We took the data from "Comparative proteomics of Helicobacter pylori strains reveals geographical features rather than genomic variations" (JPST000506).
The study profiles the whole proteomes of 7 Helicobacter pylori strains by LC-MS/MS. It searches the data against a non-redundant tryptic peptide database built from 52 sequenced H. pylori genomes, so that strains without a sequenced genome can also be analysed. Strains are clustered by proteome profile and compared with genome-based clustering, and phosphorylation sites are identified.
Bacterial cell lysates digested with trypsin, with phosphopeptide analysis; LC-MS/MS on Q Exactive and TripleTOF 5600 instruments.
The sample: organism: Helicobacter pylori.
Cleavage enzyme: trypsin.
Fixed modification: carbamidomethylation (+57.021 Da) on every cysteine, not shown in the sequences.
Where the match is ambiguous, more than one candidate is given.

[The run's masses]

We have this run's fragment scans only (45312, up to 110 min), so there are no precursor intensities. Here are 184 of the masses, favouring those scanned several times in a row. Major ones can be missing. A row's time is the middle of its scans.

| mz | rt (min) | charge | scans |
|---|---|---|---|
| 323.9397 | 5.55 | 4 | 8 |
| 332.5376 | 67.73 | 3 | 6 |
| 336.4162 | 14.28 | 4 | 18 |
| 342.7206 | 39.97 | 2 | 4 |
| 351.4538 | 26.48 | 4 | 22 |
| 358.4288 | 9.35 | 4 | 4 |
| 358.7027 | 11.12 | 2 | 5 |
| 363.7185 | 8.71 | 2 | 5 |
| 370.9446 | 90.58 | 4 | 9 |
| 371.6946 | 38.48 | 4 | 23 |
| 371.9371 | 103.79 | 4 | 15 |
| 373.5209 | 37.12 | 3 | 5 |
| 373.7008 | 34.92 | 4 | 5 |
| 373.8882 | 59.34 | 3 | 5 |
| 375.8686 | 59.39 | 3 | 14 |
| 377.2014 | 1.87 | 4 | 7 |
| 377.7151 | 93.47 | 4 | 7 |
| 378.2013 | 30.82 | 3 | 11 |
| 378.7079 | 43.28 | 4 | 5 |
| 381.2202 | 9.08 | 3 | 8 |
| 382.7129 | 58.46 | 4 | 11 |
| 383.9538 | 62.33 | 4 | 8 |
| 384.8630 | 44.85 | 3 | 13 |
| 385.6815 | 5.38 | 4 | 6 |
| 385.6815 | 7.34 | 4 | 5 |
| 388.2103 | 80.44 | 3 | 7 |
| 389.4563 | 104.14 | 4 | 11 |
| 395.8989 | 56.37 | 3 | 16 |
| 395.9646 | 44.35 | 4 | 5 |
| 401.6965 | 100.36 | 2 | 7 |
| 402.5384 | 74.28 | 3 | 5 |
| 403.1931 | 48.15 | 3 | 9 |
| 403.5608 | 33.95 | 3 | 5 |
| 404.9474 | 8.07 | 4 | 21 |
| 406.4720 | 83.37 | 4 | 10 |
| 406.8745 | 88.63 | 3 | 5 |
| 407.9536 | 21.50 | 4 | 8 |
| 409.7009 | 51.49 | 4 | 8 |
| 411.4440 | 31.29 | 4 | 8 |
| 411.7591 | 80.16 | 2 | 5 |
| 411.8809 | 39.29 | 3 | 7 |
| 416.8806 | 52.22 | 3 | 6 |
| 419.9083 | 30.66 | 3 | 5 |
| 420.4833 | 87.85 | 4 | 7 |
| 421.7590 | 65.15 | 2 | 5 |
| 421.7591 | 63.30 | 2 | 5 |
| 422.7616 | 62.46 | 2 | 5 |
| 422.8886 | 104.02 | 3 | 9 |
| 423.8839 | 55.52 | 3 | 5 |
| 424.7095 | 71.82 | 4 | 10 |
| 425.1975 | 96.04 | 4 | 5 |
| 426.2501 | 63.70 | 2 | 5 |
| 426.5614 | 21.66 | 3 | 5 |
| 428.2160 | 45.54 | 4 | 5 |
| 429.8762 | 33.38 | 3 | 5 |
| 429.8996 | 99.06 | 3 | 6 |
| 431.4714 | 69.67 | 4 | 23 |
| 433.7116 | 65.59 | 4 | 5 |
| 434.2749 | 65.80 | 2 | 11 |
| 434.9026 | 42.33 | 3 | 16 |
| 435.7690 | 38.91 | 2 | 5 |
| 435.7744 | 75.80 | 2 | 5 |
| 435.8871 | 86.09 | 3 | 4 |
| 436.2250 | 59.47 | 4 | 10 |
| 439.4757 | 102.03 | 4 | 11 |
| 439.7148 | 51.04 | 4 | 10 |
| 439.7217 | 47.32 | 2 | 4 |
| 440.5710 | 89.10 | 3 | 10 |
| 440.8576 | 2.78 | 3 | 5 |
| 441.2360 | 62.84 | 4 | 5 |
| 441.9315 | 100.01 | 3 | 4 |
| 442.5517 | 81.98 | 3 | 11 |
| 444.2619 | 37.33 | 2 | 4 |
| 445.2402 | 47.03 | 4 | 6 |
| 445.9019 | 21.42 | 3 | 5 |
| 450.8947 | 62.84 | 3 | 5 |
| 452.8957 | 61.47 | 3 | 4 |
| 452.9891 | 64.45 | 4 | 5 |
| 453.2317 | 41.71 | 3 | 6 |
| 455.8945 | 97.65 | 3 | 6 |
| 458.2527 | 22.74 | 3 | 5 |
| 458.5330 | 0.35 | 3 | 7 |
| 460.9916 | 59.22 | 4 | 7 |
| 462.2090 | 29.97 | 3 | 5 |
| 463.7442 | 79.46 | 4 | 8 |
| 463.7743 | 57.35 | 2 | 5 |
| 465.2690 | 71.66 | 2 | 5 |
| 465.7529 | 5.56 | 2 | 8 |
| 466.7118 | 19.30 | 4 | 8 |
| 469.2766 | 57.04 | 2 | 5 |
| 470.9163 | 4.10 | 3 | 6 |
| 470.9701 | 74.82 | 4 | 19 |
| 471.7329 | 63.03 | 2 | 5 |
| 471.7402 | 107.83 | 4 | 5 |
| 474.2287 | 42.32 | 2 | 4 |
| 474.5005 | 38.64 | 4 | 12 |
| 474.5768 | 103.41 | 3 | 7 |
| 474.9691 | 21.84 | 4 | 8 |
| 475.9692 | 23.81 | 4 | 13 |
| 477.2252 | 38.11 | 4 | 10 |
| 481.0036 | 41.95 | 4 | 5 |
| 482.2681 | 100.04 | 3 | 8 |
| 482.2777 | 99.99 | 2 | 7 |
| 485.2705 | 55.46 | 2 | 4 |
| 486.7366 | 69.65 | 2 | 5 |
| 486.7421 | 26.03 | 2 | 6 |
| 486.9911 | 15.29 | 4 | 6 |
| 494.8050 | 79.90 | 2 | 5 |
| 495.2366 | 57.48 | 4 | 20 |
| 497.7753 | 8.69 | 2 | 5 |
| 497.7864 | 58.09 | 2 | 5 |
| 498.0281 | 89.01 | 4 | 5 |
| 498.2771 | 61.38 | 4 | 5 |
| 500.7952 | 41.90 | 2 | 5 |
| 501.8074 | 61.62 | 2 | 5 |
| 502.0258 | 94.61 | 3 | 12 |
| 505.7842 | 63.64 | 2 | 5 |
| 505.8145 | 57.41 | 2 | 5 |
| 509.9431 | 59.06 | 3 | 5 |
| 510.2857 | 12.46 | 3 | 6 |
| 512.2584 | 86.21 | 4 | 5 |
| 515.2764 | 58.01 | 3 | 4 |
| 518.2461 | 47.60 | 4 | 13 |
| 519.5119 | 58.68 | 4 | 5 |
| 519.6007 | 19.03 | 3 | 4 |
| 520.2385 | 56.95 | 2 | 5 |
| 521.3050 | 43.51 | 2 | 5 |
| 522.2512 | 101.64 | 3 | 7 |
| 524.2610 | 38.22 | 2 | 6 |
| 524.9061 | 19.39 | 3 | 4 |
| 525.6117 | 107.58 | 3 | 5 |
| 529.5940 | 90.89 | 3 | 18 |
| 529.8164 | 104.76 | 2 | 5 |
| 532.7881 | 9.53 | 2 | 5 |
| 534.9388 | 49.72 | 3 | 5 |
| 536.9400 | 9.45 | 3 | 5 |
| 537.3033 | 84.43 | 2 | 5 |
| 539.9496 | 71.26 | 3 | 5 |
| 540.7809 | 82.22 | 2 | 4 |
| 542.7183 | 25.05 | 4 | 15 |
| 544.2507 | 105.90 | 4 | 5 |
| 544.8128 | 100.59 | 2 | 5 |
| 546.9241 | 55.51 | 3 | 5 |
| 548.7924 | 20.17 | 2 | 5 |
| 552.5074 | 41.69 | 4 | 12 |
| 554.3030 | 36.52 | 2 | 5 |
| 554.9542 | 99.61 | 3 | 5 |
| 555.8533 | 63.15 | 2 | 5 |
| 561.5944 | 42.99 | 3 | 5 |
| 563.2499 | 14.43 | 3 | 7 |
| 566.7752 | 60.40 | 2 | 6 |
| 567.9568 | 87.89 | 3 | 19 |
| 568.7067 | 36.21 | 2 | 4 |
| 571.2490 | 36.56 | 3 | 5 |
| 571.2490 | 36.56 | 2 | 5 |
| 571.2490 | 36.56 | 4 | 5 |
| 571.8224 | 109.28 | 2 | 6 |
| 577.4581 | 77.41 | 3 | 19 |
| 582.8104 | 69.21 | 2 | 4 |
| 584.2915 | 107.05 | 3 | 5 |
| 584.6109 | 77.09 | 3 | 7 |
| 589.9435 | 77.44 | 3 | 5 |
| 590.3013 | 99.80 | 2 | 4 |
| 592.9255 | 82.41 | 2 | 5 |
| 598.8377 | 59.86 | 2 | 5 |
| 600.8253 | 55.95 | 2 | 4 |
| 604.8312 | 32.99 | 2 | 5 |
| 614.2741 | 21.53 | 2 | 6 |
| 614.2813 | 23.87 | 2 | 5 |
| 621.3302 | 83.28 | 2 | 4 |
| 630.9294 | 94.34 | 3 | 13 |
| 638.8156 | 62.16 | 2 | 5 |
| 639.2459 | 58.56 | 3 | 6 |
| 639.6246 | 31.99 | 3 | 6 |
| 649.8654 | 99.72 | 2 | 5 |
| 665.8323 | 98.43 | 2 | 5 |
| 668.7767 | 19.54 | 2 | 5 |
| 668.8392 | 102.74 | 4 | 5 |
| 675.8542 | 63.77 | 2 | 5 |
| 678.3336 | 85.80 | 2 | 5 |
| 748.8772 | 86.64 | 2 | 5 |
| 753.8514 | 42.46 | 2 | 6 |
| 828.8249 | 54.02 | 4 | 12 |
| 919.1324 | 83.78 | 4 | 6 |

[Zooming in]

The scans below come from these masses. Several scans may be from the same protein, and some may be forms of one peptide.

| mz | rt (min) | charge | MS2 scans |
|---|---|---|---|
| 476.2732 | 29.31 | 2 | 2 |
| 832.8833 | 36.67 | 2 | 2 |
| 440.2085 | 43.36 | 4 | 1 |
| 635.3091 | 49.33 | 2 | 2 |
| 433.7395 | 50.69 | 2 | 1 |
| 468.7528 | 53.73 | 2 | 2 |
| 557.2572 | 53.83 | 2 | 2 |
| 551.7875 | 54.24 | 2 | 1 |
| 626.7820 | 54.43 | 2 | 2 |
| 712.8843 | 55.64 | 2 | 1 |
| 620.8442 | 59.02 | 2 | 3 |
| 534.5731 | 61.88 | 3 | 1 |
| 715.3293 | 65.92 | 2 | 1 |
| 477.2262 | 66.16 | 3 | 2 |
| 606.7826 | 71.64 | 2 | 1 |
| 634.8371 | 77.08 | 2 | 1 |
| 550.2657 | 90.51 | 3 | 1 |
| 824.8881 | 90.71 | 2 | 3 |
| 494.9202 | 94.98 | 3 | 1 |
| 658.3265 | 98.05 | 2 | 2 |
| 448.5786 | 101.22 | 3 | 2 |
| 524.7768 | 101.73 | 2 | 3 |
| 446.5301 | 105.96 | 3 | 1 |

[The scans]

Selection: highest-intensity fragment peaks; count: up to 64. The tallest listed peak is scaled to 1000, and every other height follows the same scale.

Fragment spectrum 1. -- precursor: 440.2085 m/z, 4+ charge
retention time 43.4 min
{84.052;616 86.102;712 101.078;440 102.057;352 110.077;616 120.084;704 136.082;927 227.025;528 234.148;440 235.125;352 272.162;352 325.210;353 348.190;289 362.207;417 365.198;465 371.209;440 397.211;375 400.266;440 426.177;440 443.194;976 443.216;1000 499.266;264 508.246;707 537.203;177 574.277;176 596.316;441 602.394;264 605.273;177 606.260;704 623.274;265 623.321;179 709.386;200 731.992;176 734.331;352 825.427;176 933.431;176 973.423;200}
Suggested sequence: RNGDYQQAGEIEYSK
Estimated probability: 99%
Labelled peaks:
- 234.148: y2 +SK
- 397.211: y3 +Y
- 136.082: b2++ +RN
- 443.194: b4 +GD
- 606.260: b5 +Y
- 734.331: b6 +Q
- 933.431: b8 +QA
- 508.246: y4-H2O
- 426.177: b4-NH3
- 973.423: b9-NH3
- 102.057: immonium E

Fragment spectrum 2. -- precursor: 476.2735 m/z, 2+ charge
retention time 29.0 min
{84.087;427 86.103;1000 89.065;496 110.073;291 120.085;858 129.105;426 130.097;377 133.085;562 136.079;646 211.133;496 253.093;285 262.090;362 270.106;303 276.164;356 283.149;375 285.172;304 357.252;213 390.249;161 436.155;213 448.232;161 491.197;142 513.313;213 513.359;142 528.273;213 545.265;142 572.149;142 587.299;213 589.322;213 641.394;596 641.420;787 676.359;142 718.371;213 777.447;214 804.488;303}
Suggested sequence: FYGARPLK
Estimated probability: 95%
Labelled peaks:
- 357.252: y3 +PLK
- 513.359: y4 +R
- 641.420: y6 +GA
- 804.488: y7 +Y
- 283.149: a2

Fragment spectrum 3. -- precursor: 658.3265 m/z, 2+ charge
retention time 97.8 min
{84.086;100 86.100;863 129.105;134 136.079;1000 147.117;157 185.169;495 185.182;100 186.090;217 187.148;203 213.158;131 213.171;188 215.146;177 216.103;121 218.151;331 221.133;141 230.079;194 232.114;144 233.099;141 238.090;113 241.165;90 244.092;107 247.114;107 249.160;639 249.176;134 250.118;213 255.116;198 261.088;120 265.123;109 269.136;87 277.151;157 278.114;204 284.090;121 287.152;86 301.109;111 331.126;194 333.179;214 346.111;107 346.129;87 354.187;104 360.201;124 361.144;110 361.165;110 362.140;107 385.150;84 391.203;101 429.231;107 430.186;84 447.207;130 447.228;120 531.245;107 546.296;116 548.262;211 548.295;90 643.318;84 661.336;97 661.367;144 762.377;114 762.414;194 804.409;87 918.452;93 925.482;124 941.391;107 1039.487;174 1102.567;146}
Suggested sequence: LYNYTLTNDAK
Estimated probability: 99%
Labelled peaks:
- 218.151: y2 +AK
- 333.179: y3 +D
- 447.228: y4 +N
- 548.262: y5 +T
- 661.367: y6 +L
- 762.414: y7 +T
- 925.482: y8 +Y
- 1039.487: y9 +N
- 277.151: b2 +LY
- 391.203: b3 +N
- 430.186: y4-NH3
- 531.245: y5-NH3
- 249.160: a2
- 331.126: internal TND
- 136.079: immonium Y

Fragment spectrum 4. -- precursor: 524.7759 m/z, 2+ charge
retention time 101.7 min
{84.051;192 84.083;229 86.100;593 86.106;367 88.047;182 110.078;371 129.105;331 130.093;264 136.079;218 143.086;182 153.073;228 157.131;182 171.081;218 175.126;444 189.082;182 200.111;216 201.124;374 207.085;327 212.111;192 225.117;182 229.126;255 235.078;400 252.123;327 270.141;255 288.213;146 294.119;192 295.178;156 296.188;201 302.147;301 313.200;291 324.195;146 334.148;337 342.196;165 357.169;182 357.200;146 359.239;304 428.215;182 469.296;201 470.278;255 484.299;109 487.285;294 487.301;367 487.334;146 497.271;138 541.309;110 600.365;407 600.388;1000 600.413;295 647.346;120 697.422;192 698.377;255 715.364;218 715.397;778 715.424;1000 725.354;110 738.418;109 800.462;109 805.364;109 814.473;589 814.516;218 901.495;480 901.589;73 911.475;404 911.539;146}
Suggested sequence: M[+15.9949]SVDIQALR
Estimated probability: 99%
Labelled peaks:
- 359.239: y3 +ALR
- 487.301: y4 +Q
- 600.388: y5 +I
- 715.397: y6 +D
- 814.473: y7 +V
- 901.495: y8 +S
- 235.078: b2 +M[+15.9949]S
- 334.148: b3 +V
- 470.278: y4-NH3
- 698.377: y6-NH3
- 428.215: internal DIQA

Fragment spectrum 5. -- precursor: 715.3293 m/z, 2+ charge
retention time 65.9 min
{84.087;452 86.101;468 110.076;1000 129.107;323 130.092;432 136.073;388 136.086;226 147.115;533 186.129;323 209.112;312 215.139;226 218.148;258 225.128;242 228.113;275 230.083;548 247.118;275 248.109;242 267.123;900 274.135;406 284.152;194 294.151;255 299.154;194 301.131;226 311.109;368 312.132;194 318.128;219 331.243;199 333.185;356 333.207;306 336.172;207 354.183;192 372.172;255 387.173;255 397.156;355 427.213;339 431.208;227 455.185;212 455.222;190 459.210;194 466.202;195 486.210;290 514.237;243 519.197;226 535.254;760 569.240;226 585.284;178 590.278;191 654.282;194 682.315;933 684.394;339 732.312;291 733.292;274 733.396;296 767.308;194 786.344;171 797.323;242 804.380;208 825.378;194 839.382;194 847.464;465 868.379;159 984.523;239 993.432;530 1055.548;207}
Suggested sequence: YM[+15.9949]AHYNVM[+15.9949]GLAK
Estimated probability: 90%
Labelled peaks:
- 147.115: y1 +K
- 218.148: y2 +A
- 311.109: b2 +YM[+15.9949]
- 519.197: b4 +AH
- 847.464: y8-CH4SO
- 984.523: y9-CH4SO
- 732.312: b6-CH4SO
- 136.073: immonium Y

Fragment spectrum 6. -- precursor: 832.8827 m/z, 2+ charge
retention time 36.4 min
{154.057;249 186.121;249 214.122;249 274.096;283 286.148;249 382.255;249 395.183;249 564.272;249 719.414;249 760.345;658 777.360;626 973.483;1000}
Suggested sequence: ALSGESM[+15.9949]PVNVSENSK
Estimated probability: 60%
Labelled peaks:
- 564.272: y5
- 777.360: y7 +NV
- 973.483: y9 +PV
- 760.345: y7-NH3

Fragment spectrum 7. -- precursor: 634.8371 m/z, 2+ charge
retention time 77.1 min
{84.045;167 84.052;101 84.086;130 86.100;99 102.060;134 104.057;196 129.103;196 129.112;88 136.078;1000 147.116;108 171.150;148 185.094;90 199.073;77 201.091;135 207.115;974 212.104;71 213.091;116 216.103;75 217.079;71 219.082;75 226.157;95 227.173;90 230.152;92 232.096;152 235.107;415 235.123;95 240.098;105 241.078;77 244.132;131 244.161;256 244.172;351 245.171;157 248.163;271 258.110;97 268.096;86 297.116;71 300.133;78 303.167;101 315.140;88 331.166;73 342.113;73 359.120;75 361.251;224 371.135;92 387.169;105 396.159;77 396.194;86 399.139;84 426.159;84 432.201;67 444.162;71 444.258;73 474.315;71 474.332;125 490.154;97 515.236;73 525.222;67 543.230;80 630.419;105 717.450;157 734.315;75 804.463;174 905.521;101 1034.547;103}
Suggested sequence: YAETSSGVLLTK
Estimated probability: 99%
Labelled peaks:
- 248.163: y2 +TK
- 361.251: y3 +L
- 474.332: y4 +L
- 630.419: y6 +GV
- 717.450: y7 +S
- 905.521: y9 +TS
- 235.107: b2 +YA
- 129.103: y1-H2O
- 230.152: y2-H2O
- 444.258: y9-H2O++
- 207.115: a2
- 84.045: immonium E-H2O
- 136.078: immonium Y

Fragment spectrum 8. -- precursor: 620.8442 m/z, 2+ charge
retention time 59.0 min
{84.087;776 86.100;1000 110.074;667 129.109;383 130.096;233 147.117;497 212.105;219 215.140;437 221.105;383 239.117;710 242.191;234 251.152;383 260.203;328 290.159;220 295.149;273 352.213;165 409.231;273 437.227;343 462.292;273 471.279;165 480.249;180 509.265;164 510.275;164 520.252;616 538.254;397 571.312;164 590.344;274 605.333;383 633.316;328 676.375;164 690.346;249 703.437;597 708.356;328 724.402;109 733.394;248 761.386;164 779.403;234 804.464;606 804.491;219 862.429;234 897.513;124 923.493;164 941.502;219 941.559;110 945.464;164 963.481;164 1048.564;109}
Suggested sequence: GELHTIGATTLK
Estimated probability: 99%
Labelled peaks:
- 462.292: y4
- 590.344: y6 +GA
- 703.437: y7 +I
- 804.491: y8 +T
- 941.559: y9 +H
- 471.279: y9++
- 538.254: b5
- 708.356: b7 +IG
- 779.403: b8 +A
- 520.252: b5-H2O
- 690.346: b7-H2O
- 761.386: b8-H2O
- 862.429: b9-H2O
- 963.481: b10-H2O
- 110.074: immonium H

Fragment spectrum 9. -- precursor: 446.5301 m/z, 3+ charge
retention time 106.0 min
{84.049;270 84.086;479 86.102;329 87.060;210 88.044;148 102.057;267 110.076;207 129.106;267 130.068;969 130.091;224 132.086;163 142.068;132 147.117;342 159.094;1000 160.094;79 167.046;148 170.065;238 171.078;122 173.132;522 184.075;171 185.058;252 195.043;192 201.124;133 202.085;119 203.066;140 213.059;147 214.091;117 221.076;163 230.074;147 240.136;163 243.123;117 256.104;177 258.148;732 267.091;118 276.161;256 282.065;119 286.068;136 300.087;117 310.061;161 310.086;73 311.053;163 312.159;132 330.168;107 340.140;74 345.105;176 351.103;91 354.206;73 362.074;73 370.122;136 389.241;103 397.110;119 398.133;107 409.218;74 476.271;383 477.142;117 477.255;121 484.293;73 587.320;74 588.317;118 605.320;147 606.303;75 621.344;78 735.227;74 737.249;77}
Suggested sequence: NDDSNWESLEK isolated at M+1
Estimated probability: 95%
Labelled peaks:
- 276.161: y2 +EK
- 389.241: y3 +L
- 476.271: y4 +S
- 605.320: y5 +E
- 230.074: b2 +ND
- 345.105: b3 +D
- 258.148: y2-H2O
- 130.068: y2-NH3++
- 202.085: a2
- 312.159: internal ESL-H2O
- 330.168: internal ESL
- 159.094: immonium W

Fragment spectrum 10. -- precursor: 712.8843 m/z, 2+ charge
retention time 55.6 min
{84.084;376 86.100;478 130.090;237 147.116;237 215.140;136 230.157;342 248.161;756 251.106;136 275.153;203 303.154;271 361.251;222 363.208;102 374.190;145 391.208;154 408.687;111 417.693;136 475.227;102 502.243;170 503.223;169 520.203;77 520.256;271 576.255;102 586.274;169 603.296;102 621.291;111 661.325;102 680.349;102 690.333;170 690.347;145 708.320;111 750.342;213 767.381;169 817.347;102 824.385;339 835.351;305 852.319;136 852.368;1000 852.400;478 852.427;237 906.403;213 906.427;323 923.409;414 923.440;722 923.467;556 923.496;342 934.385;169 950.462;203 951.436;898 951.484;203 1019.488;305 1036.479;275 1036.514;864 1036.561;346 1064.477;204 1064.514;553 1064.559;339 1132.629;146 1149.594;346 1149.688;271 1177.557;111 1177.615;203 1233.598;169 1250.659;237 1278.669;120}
Compared with scan 7, the neutral mass is about 156.09 Da heavier. Shared peaks include scan 7's y2 and y3. Shifted by that mass: scan 7's b2 to 391.208 (b3 here).
Suggested sequence: RYAETSSGVLLTK
Estimated probability: 99%
Labelled peaks:
- 248.161: y2 +TK
- 361.251: y3 +L
- 391.208: b3 +RYA
- 520.256: b4 +E
- 621.291: b5 +T
- 708.320: b6 +S
- 852.400: b8 +SG
- 951.436: b9 +V
- 1177.615: b11 +LL
- 1278.669: b12 +T
- 1250.659: y12-H2O
- 374.190: b3-NH3
- 502.243: b4-H2O
- 503.223: b4-NH3
- 603.296: b5-H2O
- 690.333: b6-H2O
- 835.351: b8-NH3
- 417.693: b8-H2O++
- 363.208: a3
- 824.385: a8

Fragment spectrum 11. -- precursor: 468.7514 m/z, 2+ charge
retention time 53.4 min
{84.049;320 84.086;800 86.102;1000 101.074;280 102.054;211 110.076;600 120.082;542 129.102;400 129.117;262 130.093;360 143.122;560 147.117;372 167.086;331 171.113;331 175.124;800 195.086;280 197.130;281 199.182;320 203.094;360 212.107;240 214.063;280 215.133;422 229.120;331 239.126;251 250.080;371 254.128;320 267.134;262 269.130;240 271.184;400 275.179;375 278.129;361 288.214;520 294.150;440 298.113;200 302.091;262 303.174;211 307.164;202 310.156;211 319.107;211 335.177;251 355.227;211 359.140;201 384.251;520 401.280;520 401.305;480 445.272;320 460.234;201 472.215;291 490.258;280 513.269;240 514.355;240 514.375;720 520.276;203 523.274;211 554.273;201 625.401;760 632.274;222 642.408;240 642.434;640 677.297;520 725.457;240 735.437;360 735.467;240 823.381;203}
Suggested sequence: M[+15.9949]M[+15.9949]QILIR
Estimated probability: 90%
Labelled peaks:
- 401.280: y3 +LIR
- 514.375: y4 +I
- 642.434: y5 +Q
- 625.401: y5-NH3
- 359.140: b3-CH4SO
- 632.274: b5-NH3
- 460.234: precursor-NH3++

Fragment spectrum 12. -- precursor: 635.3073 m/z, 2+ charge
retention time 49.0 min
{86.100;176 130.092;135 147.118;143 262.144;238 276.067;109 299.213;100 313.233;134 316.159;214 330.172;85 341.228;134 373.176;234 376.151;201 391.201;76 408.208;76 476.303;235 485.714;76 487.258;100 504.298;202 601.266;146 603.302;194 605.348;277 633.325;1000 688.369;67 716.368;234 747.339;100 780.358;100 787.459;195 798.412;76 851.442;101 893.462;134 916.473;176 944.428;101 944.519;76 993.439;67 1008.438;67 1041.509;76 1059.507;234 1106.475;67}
Suggested sequence: RALYEM[+15.9949]VEDK
Estimated probability: 98%
Labelled peaks:
- 262.144: y2 +DK
- 341.228: b3 +RAL
- 504.298: b4 +Y
- 633.325: b5 +E
- 780.358: b6 +M[+15.9949]
- 373.176: y3-H2O
- 487.258: b4-NH3
- 716.368: b6-CH4SO
- 1059.507: b9-CH4SO
- 1106.475: b9-NH3
- 313.233: a3
- 376.151: internal EM[+15.9949]V

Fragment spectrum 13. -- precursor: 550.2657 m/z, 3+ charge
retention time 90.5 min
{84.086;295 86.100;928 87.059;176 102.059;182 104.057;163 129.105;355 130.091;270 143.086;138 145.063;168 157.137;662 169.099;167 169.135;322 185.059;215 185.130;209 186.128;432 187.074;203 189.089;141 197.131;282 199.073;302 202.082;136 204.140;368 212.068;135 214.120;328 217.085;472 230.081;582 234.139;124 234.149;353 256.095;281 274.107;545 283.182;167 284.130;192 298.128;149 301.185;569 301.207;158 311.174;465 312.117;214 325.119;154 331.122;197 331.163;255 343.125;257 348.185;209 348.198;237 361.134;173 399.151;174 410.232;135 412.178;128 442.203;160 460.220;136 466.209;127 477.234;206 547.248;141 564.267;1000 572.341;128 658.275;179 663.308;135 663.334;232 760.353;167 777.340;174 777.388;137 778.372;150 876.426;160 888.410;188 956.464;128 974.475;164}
Suggested sequence: ALSGESMPVNVSENSK
Estimated probability: 99%
Labelled peaks:
- 234.149: y2 +SK
- 348.185: y3 +N
- 477.234: y4 +E
- 564.267: y5 +S
- 663.334: y6 +V
- 777.388: y7 +N
- 876.426: y8 +V
- 185.130: b2 +AL
- 129.105: y1-H2O
- 331.163: y3-NH3
- 547.248: y5-NH3
- 760.353: y7-NH3
- 956.464: y9-NH3
- 311.174: b4-H2O
- 658.275: b7-H2O
- 157.137: a2
- 256.095: internal SGE-H2O
- 274.107: internal SGE

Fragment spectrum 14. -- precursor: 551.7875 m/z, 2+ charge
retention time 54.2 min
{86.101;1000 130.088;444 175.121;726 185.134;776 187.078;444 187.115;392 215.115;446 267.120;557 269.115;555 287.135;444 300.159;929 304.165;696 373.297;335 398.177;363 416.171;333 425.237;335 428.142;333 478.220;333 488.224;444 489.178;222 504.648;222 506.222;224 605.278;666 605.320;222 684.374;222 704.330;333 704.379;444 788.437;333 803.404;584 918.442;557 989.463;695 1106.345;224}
Suggested sequence: LADVVVSDER
Estimated probability: 99%
Labelled peaks:
- 175.121: y1 +R
- 304.165: y2 +E
- 506.222: y4 +SD
- 605.278: y5 +V
- 918.442: y8 +DVV
- 300.159: b3 +LAD
- 287.135: y2-NH3

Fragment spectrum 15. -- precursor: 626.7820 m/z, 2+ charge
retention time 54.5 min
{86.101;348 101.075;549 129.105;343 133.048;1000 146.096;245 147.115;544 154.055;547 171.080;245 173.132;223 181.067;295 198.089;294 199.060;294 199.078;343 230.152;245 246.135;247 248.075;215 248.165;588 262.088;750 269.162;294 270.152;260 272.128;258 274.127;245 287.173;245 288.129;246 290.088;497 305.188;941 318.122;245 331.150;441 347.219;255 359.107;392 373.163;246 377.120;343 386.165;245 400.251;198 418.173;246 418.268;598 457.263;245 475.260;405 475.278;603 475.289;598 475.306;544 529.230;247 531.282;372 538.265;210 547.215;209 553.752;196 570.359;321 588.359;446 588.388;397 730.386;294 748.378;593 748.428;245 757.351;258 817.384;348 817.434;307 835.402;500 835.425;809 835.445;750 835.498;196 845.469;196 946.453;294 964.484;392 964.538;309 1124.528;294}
Suggested sequence: GACESCLGLGTK
Estimated probability: 99%
Labelled peaks:
- 147.115: y1 +K
- 248.165: y2 +T
- 305.188: y3 +G
- 418.268: y4 +L
- 475.289: y5 +G
- 588.388: y6 +L
- 835.425: y8 +SC
- 964.484: y9 +E
- 1124.528: y10 +C
- 129.105: y1-H2O
- 230.152: y2-H2O
- 287.173: y3-H2O
- 400.251: y4-H2O
- 570.359: y6-H2O
- 730.386: y7-H2O
- 817.434: y8-H2O
- 946.453: y9-H2O
- 553.752: y10-H2O++

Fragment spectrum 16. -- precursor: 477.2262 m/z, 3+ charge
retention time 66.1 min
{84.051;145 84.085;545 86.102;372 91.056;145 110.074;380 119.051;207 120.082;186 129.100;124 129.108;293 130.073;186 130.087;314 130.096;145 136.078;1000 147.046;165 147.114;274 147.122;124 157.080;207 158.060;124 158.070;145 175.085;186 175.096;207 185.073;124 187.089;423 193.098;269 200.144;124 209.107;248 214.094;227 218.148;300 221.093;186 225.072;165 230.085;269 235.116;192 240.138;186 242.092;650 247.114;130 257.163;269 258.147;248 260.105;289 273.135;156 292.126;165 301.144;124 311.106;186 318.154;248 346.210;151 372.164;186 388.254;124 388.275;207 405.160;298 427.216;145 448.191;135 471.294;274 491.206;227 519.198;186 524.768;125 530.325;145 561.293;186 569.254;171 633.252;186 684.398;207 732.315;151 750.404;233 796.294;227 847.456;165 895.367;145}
The same neutral mass as scan 5, at another charge and at about the same time. Recurring here: that scan's b2, b4, y1 and y2.
Suggested sequence: YM[+15.9949]AHYNVM[+15.9949]GLAK
Estimated probability: 99%
Labelled peaks:
- 147.114: y1 +K
- 218.148: y2 +A
- 388.254: y4 +GL
- 524.768: y9++
- 311.106: b2 +YM[+15.9949]
- 519.198: b4 +AH
- 260.105: b4++
- 796.294: b6 +YN
- 895.367: b7 +V
- 448.191: b7++
- 130.087: y1-NH3
- 471.294: y5-CH4SO
- 684.398: y7-CH4SO
- 491.206: a4
- 372.164: internal AHY
- 110.074: immonium H
- 136.078: immonium Y

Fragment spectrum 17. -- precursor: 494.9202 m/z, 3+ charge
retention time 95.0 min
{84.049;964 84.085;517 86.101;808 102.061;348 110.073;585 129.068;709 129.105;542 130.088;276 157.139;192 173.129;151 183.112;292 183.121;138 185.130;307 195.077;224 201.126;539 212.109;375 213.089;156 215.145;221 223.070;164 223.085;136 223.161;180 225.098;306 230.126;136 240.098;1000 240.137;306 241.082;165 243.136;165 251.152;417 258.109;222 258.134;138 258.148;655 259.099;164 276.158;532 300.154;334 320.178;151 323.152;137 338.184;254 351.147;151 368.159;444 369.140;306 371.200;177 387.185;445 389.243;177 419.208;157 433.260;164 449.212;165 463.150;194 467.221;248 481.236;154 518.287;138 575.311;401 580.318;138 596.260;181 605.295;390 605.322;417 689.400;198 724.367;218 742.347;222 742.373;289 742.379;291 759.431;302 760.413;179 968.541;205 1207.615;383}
Suggested sequence: EQQEILHSIEEK
Estimated probability: 99%
Labelled peaks:
- 276.158: y2 +EK
- 518.287: y4 +IE
- 605.322: y5 +S
- 742.373: y6 +H
- 968.541: y8 +IL
- 258.109: b2 +EQ
- 1207.615: b10
- 130.088: y1-NH3
- 258.148: y2-H2O
- 387.185: y3-H2O
- 724.367: y6-H2O
- 240.098: b2-H2O
- 241.082: b2-NH3
- 368.159: b3-H2O
- 369.140: b3-NH3
- 338.184: internal LHS
- 110.073: immonium H

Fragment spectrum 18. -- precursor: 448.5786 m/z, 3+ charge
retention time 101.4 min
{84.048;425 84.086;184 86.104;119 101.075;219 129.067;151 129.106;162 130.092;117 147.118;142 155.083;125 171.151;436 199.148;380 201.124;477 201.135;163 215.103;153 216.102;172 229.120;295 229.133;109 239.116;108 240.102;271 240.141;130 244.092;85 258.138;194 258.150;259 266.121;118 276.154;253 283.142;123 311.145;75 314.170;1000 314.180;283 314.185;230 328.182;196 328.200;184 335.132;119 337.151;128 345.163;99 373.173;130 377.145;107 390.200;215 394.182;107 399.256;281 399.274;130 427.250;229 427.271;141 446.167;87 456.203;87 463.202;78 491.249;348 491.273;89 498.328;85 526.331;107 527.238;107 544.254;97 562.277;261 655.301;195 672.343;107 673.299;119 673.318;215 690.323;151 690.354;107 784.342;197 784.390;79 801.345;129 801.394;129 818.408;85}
Suggested sequence: VVDLVQQATNEK
Estimated probability: 99%
Labelled peaks:
- 276.154: y2 +EK
- 390.200: y3 +N
- 491.249: y4 +T
- 562.277: y5 +A
- 690.354: y6 +Q
- 818.408: y7 +Q
- 314.170: b3 +VVD
- 427.250: b4 +L
- 526.331: b5 +V
- 373.173: y3-NH3
- 672.343: y6-H2O
- 673.318: y6-NH3
- 171.151: a2
- 498.328: a5

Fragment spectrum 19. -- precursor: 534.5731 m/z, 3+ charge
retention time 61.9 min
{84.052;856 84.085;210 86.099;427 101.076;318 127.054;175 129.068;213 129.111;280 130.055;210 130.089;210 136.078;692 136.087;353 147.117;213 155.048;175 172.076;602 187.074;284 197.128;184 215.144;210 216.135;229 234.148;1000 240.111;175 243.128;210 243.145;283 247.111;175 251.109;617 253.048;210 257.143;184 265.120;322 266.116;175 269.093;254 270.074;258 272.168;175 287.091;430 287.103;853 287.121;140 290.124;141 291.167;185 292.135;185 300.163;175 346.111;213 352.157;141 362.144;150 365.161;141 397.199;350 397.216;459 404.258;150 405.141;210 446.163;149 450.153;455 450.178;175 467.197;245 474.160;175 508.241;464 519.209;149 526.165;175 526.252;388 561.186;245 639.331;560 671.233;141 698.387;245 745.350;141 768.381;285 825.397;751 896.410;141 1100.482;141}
Suggested sequence: NGDYQQAGEIEYSK
Estimated probability: 99%
Labelled peaks:
- 234.148: y2 +SK
- 397.216: y3 +Y
- 526.252: y4 +E
- 639.331: y5 +I
- 768.381: y6 +E
- 825.397: y7 +G
- 287.103: b3 +NGD
- 216.135: y2-H2O
- 508.241: y4-H2O
- 155.048: b2-NH3
- 269.093: b3-H2O
- 270.074: b3-NH3
- 561.186: b5-NH3
- 86.099: immonium L/I
- 136.078: immonium Y

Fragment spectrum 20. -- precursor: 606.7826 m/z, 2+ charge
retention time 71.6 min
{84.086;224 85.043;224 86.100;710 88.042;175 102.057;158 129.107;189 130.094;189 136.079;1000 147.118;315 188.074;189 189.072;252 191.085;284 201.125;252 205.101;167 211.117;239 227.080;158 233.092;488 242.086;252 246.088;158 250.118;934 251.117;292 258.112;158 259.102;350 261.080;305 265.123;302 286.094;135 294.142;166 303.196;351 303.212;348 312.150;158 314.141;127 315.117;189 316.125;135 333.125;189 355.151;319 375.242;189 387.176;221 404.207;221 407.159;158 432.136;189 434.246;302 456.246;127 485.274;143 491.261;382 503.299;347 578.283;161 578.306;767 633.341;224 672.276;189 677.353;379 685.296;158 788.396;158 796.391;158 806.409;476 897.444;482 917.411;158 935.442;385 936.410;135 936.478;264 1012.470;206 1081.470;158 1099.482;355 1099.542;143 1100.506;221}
Suggested sequence: NYEEVSGMGVK
Estimated probability: 99%
Labelled peaks:
- 434.246: y4
- 491.261: y5 +G
- 578.306: y6 +S
- 677.353: y7 +V
- 806.409: y8 +E
- 935.442: y9 +E
- 407.159: b3 +NYE
- 788.396: y8-H2O
- 1081.470: y10-NH3
- 250.118: a2
- 333.125: internal SGMG
- 102.057: immonium E

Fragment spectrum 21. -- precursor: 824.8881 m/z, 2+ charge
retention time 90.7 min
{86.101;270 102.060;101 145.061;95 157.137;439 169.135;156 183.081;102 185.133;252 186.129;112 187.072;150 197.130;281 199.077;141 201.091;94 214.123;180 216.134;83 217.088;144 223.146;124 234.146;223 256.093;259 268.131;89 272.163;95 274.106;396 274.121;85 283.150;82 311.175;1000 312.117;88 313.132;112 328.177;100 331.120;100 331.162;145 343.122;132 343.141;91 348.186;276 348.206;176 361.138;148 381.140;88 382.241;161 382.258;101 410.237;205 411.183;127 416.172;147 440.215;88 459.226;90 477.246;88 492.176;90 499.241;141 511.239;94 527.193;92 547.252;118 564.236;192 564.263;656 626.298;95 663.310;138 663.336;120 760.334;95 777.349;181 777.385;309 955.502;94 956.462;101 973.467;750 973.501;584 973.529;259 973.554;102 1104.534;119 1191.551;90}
The same neutral mass as scan 13, in a different charge state and at about the same time. Recurring here: scan 13's b2, y2, y3, y5, y6 and y7.
Suggested sequence: ALSGESMPVNVSENSK
Estimated probability: 99%
Labelled peaks:
- 234.146: y2 +SK
- 348.186: y3 +N
- 564.263: y5 +SE
- 663.336: y6 +V
- 777.385: y7 +N
- 973.501: y9 +PV
- 1104.534: y10 +M
- 1191.551: y11 +S
- 185.133: b2 +AL
- 272.163: b3 +S
- 216.134: y2-H2O
- 331.162: y3-NH3
- 459.226: y4-H2O
- 760.334: y7-NH3
- 955.502: y9-H2O
- 956.462: y9-NH3
- 311.175: b4-H2O
- 440.215: b5-H2O
- 157.137: a2
- 256.093: internal SGE-H2O
- 274.106: internal SGE
- 361.138: internal SGES

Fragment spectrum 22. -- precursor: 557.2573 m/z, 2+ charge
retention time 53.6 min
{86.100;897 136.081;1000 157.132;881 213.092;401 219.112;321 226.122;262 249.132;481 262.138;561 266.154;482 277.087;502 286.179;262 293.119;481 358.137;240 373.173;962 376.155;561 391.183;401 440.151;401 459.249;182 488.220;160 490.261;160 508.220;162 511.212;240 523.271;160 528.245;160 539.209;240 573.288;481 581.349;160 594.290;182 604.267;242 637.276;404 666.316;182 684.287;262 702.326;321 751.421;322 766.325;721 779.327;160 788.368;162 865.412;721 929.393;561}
Suggested sequence: ALYEM[+15.9949]VEDK
Estimated probability: 99%
Labelled peaks:
- 262.138: y2 +DK
- 391.183: y3 +E
- 637.276: y5 +M[+15.9949]V
- 766.325: y6 +E
- 929.393: y7 +Y
- 373.173: y3-H2O
- 573.288: y5-CH4SO
- 702.326: y6-CH4SO
- 157.132: a2

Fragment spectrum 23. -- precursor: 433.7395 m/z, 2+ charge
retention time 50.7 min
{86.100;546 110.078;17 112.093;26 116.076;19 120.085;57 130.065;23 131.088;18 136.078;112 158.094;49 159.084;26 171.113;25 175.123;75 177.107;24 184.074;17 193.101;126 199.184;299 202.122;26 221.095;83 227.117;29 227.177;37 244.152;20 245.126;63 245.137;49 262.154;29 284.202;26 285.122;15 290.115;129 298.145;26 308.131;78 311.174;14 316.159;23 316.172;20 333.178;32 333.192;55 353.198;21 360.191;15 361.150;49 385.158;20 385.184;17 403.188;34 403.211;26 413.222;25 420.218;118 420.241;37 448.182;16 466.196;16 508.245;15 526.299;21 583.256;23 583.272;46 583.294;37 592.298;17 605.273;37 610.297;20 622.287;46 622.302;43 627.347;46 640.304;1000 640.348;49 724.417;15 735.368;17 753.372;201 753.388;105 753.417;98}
Suggested sequence: ILGYSASR
Estimated probability: 99%
Labelled peaks:
- 175.123: y1 +R
- 262.154: y2 +S
- 333.192: y3 +A
- 420.218: y4 +S
- 583.294: y5 +Y
- 640.304: y6 +G
- 753.388: y7 +L
- 227.177: b2 +IL
- 284.202: b3 +G
- 158.094: y1-NH3
- 245.126: y2-NH3
- 316.159: y3-NH3
- 403.188: y4-NH3
- 622.302: y6-H2O
- 735.368: y7-H2O
- 199.184: a2
- 171.113: internal LG
- 221.095: internal GY
- 86.100: immonium L/I
- 136.078: immonium Y

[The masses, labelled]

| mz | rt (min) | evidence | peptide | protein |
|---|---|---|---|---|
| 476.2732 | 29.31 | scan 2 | FYGARPLK | clpB |
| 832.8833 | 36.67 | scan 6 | ALSGESM[+15.9949]PVNVSENSK (uncertain) | cadA, if the peptide is right |
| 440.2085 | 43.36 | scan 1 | RNGDYQQAGEIEYSK | clpB |
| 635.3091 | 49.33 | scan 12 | RALYEM[+15.9949]VEDK | clpB |
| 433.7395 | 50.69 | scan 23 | ILGYSASR | uvrA |
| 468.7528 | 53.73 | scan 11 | M[+15.9949]M[+15.9949]QILIR | clpB |
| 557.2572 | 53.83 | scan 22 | ALYEM[+15.9949]VEDK | clpB |
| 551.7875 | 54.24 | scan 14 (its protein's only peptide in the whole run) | LADVVVSDER | Sua5 YciO YrdC YwlC family protein (A0AAE7PBC3) (rests on one peptide) |
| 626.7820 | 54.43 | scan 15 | GACESCLGLGTK | uvrA |
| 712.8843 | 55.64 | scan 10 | RYAETSSGVLLTK | nhaA |
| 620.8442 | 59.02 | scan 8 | GELHTIGATTLK | clpB |
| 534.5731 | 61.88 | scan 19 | NGDYQQAGEIEYSK | clpB |
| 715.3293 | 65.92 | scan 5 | YM[+15.9949]AHYNVM[+15.9949]GLAK | fabI |
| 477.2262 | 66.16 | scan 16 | YM[+15.9949]AHYNVM[+15.9949]GLAK | fabI |
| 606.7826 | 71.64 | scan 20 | NYEEVSGMGVK | cadA |
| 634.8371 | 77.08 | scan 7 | YAETSSGVLLTK | nhaA |
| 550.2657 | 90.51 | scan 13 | ALSGESMPVNVSENSK | cadA |
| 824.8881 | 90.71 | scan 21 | ALSGESMPVNVSENSK | cadA |
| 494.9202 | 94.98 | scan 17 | EQQEILHSIEEK | nhaA |
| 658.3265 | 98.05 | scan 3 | LYNYTLTNDAK | rimO |
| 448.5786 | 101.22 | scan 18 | VVDLVQQATNEK | cadA |
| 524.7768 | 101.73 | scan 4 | M[+15.9949]SVDIQALR | a variant or close relative of clpB |
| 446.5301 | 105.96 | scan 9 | NDDSNWESLEK isolated at M+1 | a variant or close relative of clpB |

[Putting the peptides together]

- Scans 1, 2, 4, 8, 9, 11, 12, 19 and 22: 9 peptides of Chaperone protein ClpB (clpB, P71404) or of its close relatives.
- Scans 7, 10 and 17: 3 peptides of Na(+)/H(+) antiporter NhaA (nhaA, Q9ZJ68). These scans cover residues 264-288 of its 438 residues.
- Scans 13, 18, 20 and 21: 3 peptides of Cadmium, zinc and cobalt-transporting ATPase (cadA, Q59465). These scans cover residues 238-253, 281-292 and 452-462 of its 686 residues. Scan 6 may belong here too.
- Scans 15 and 23: 2 peptides of UvrABC system protein A (uvrA, P56474). These scans cover residues 276-287 and 714-721 of its 935 residues.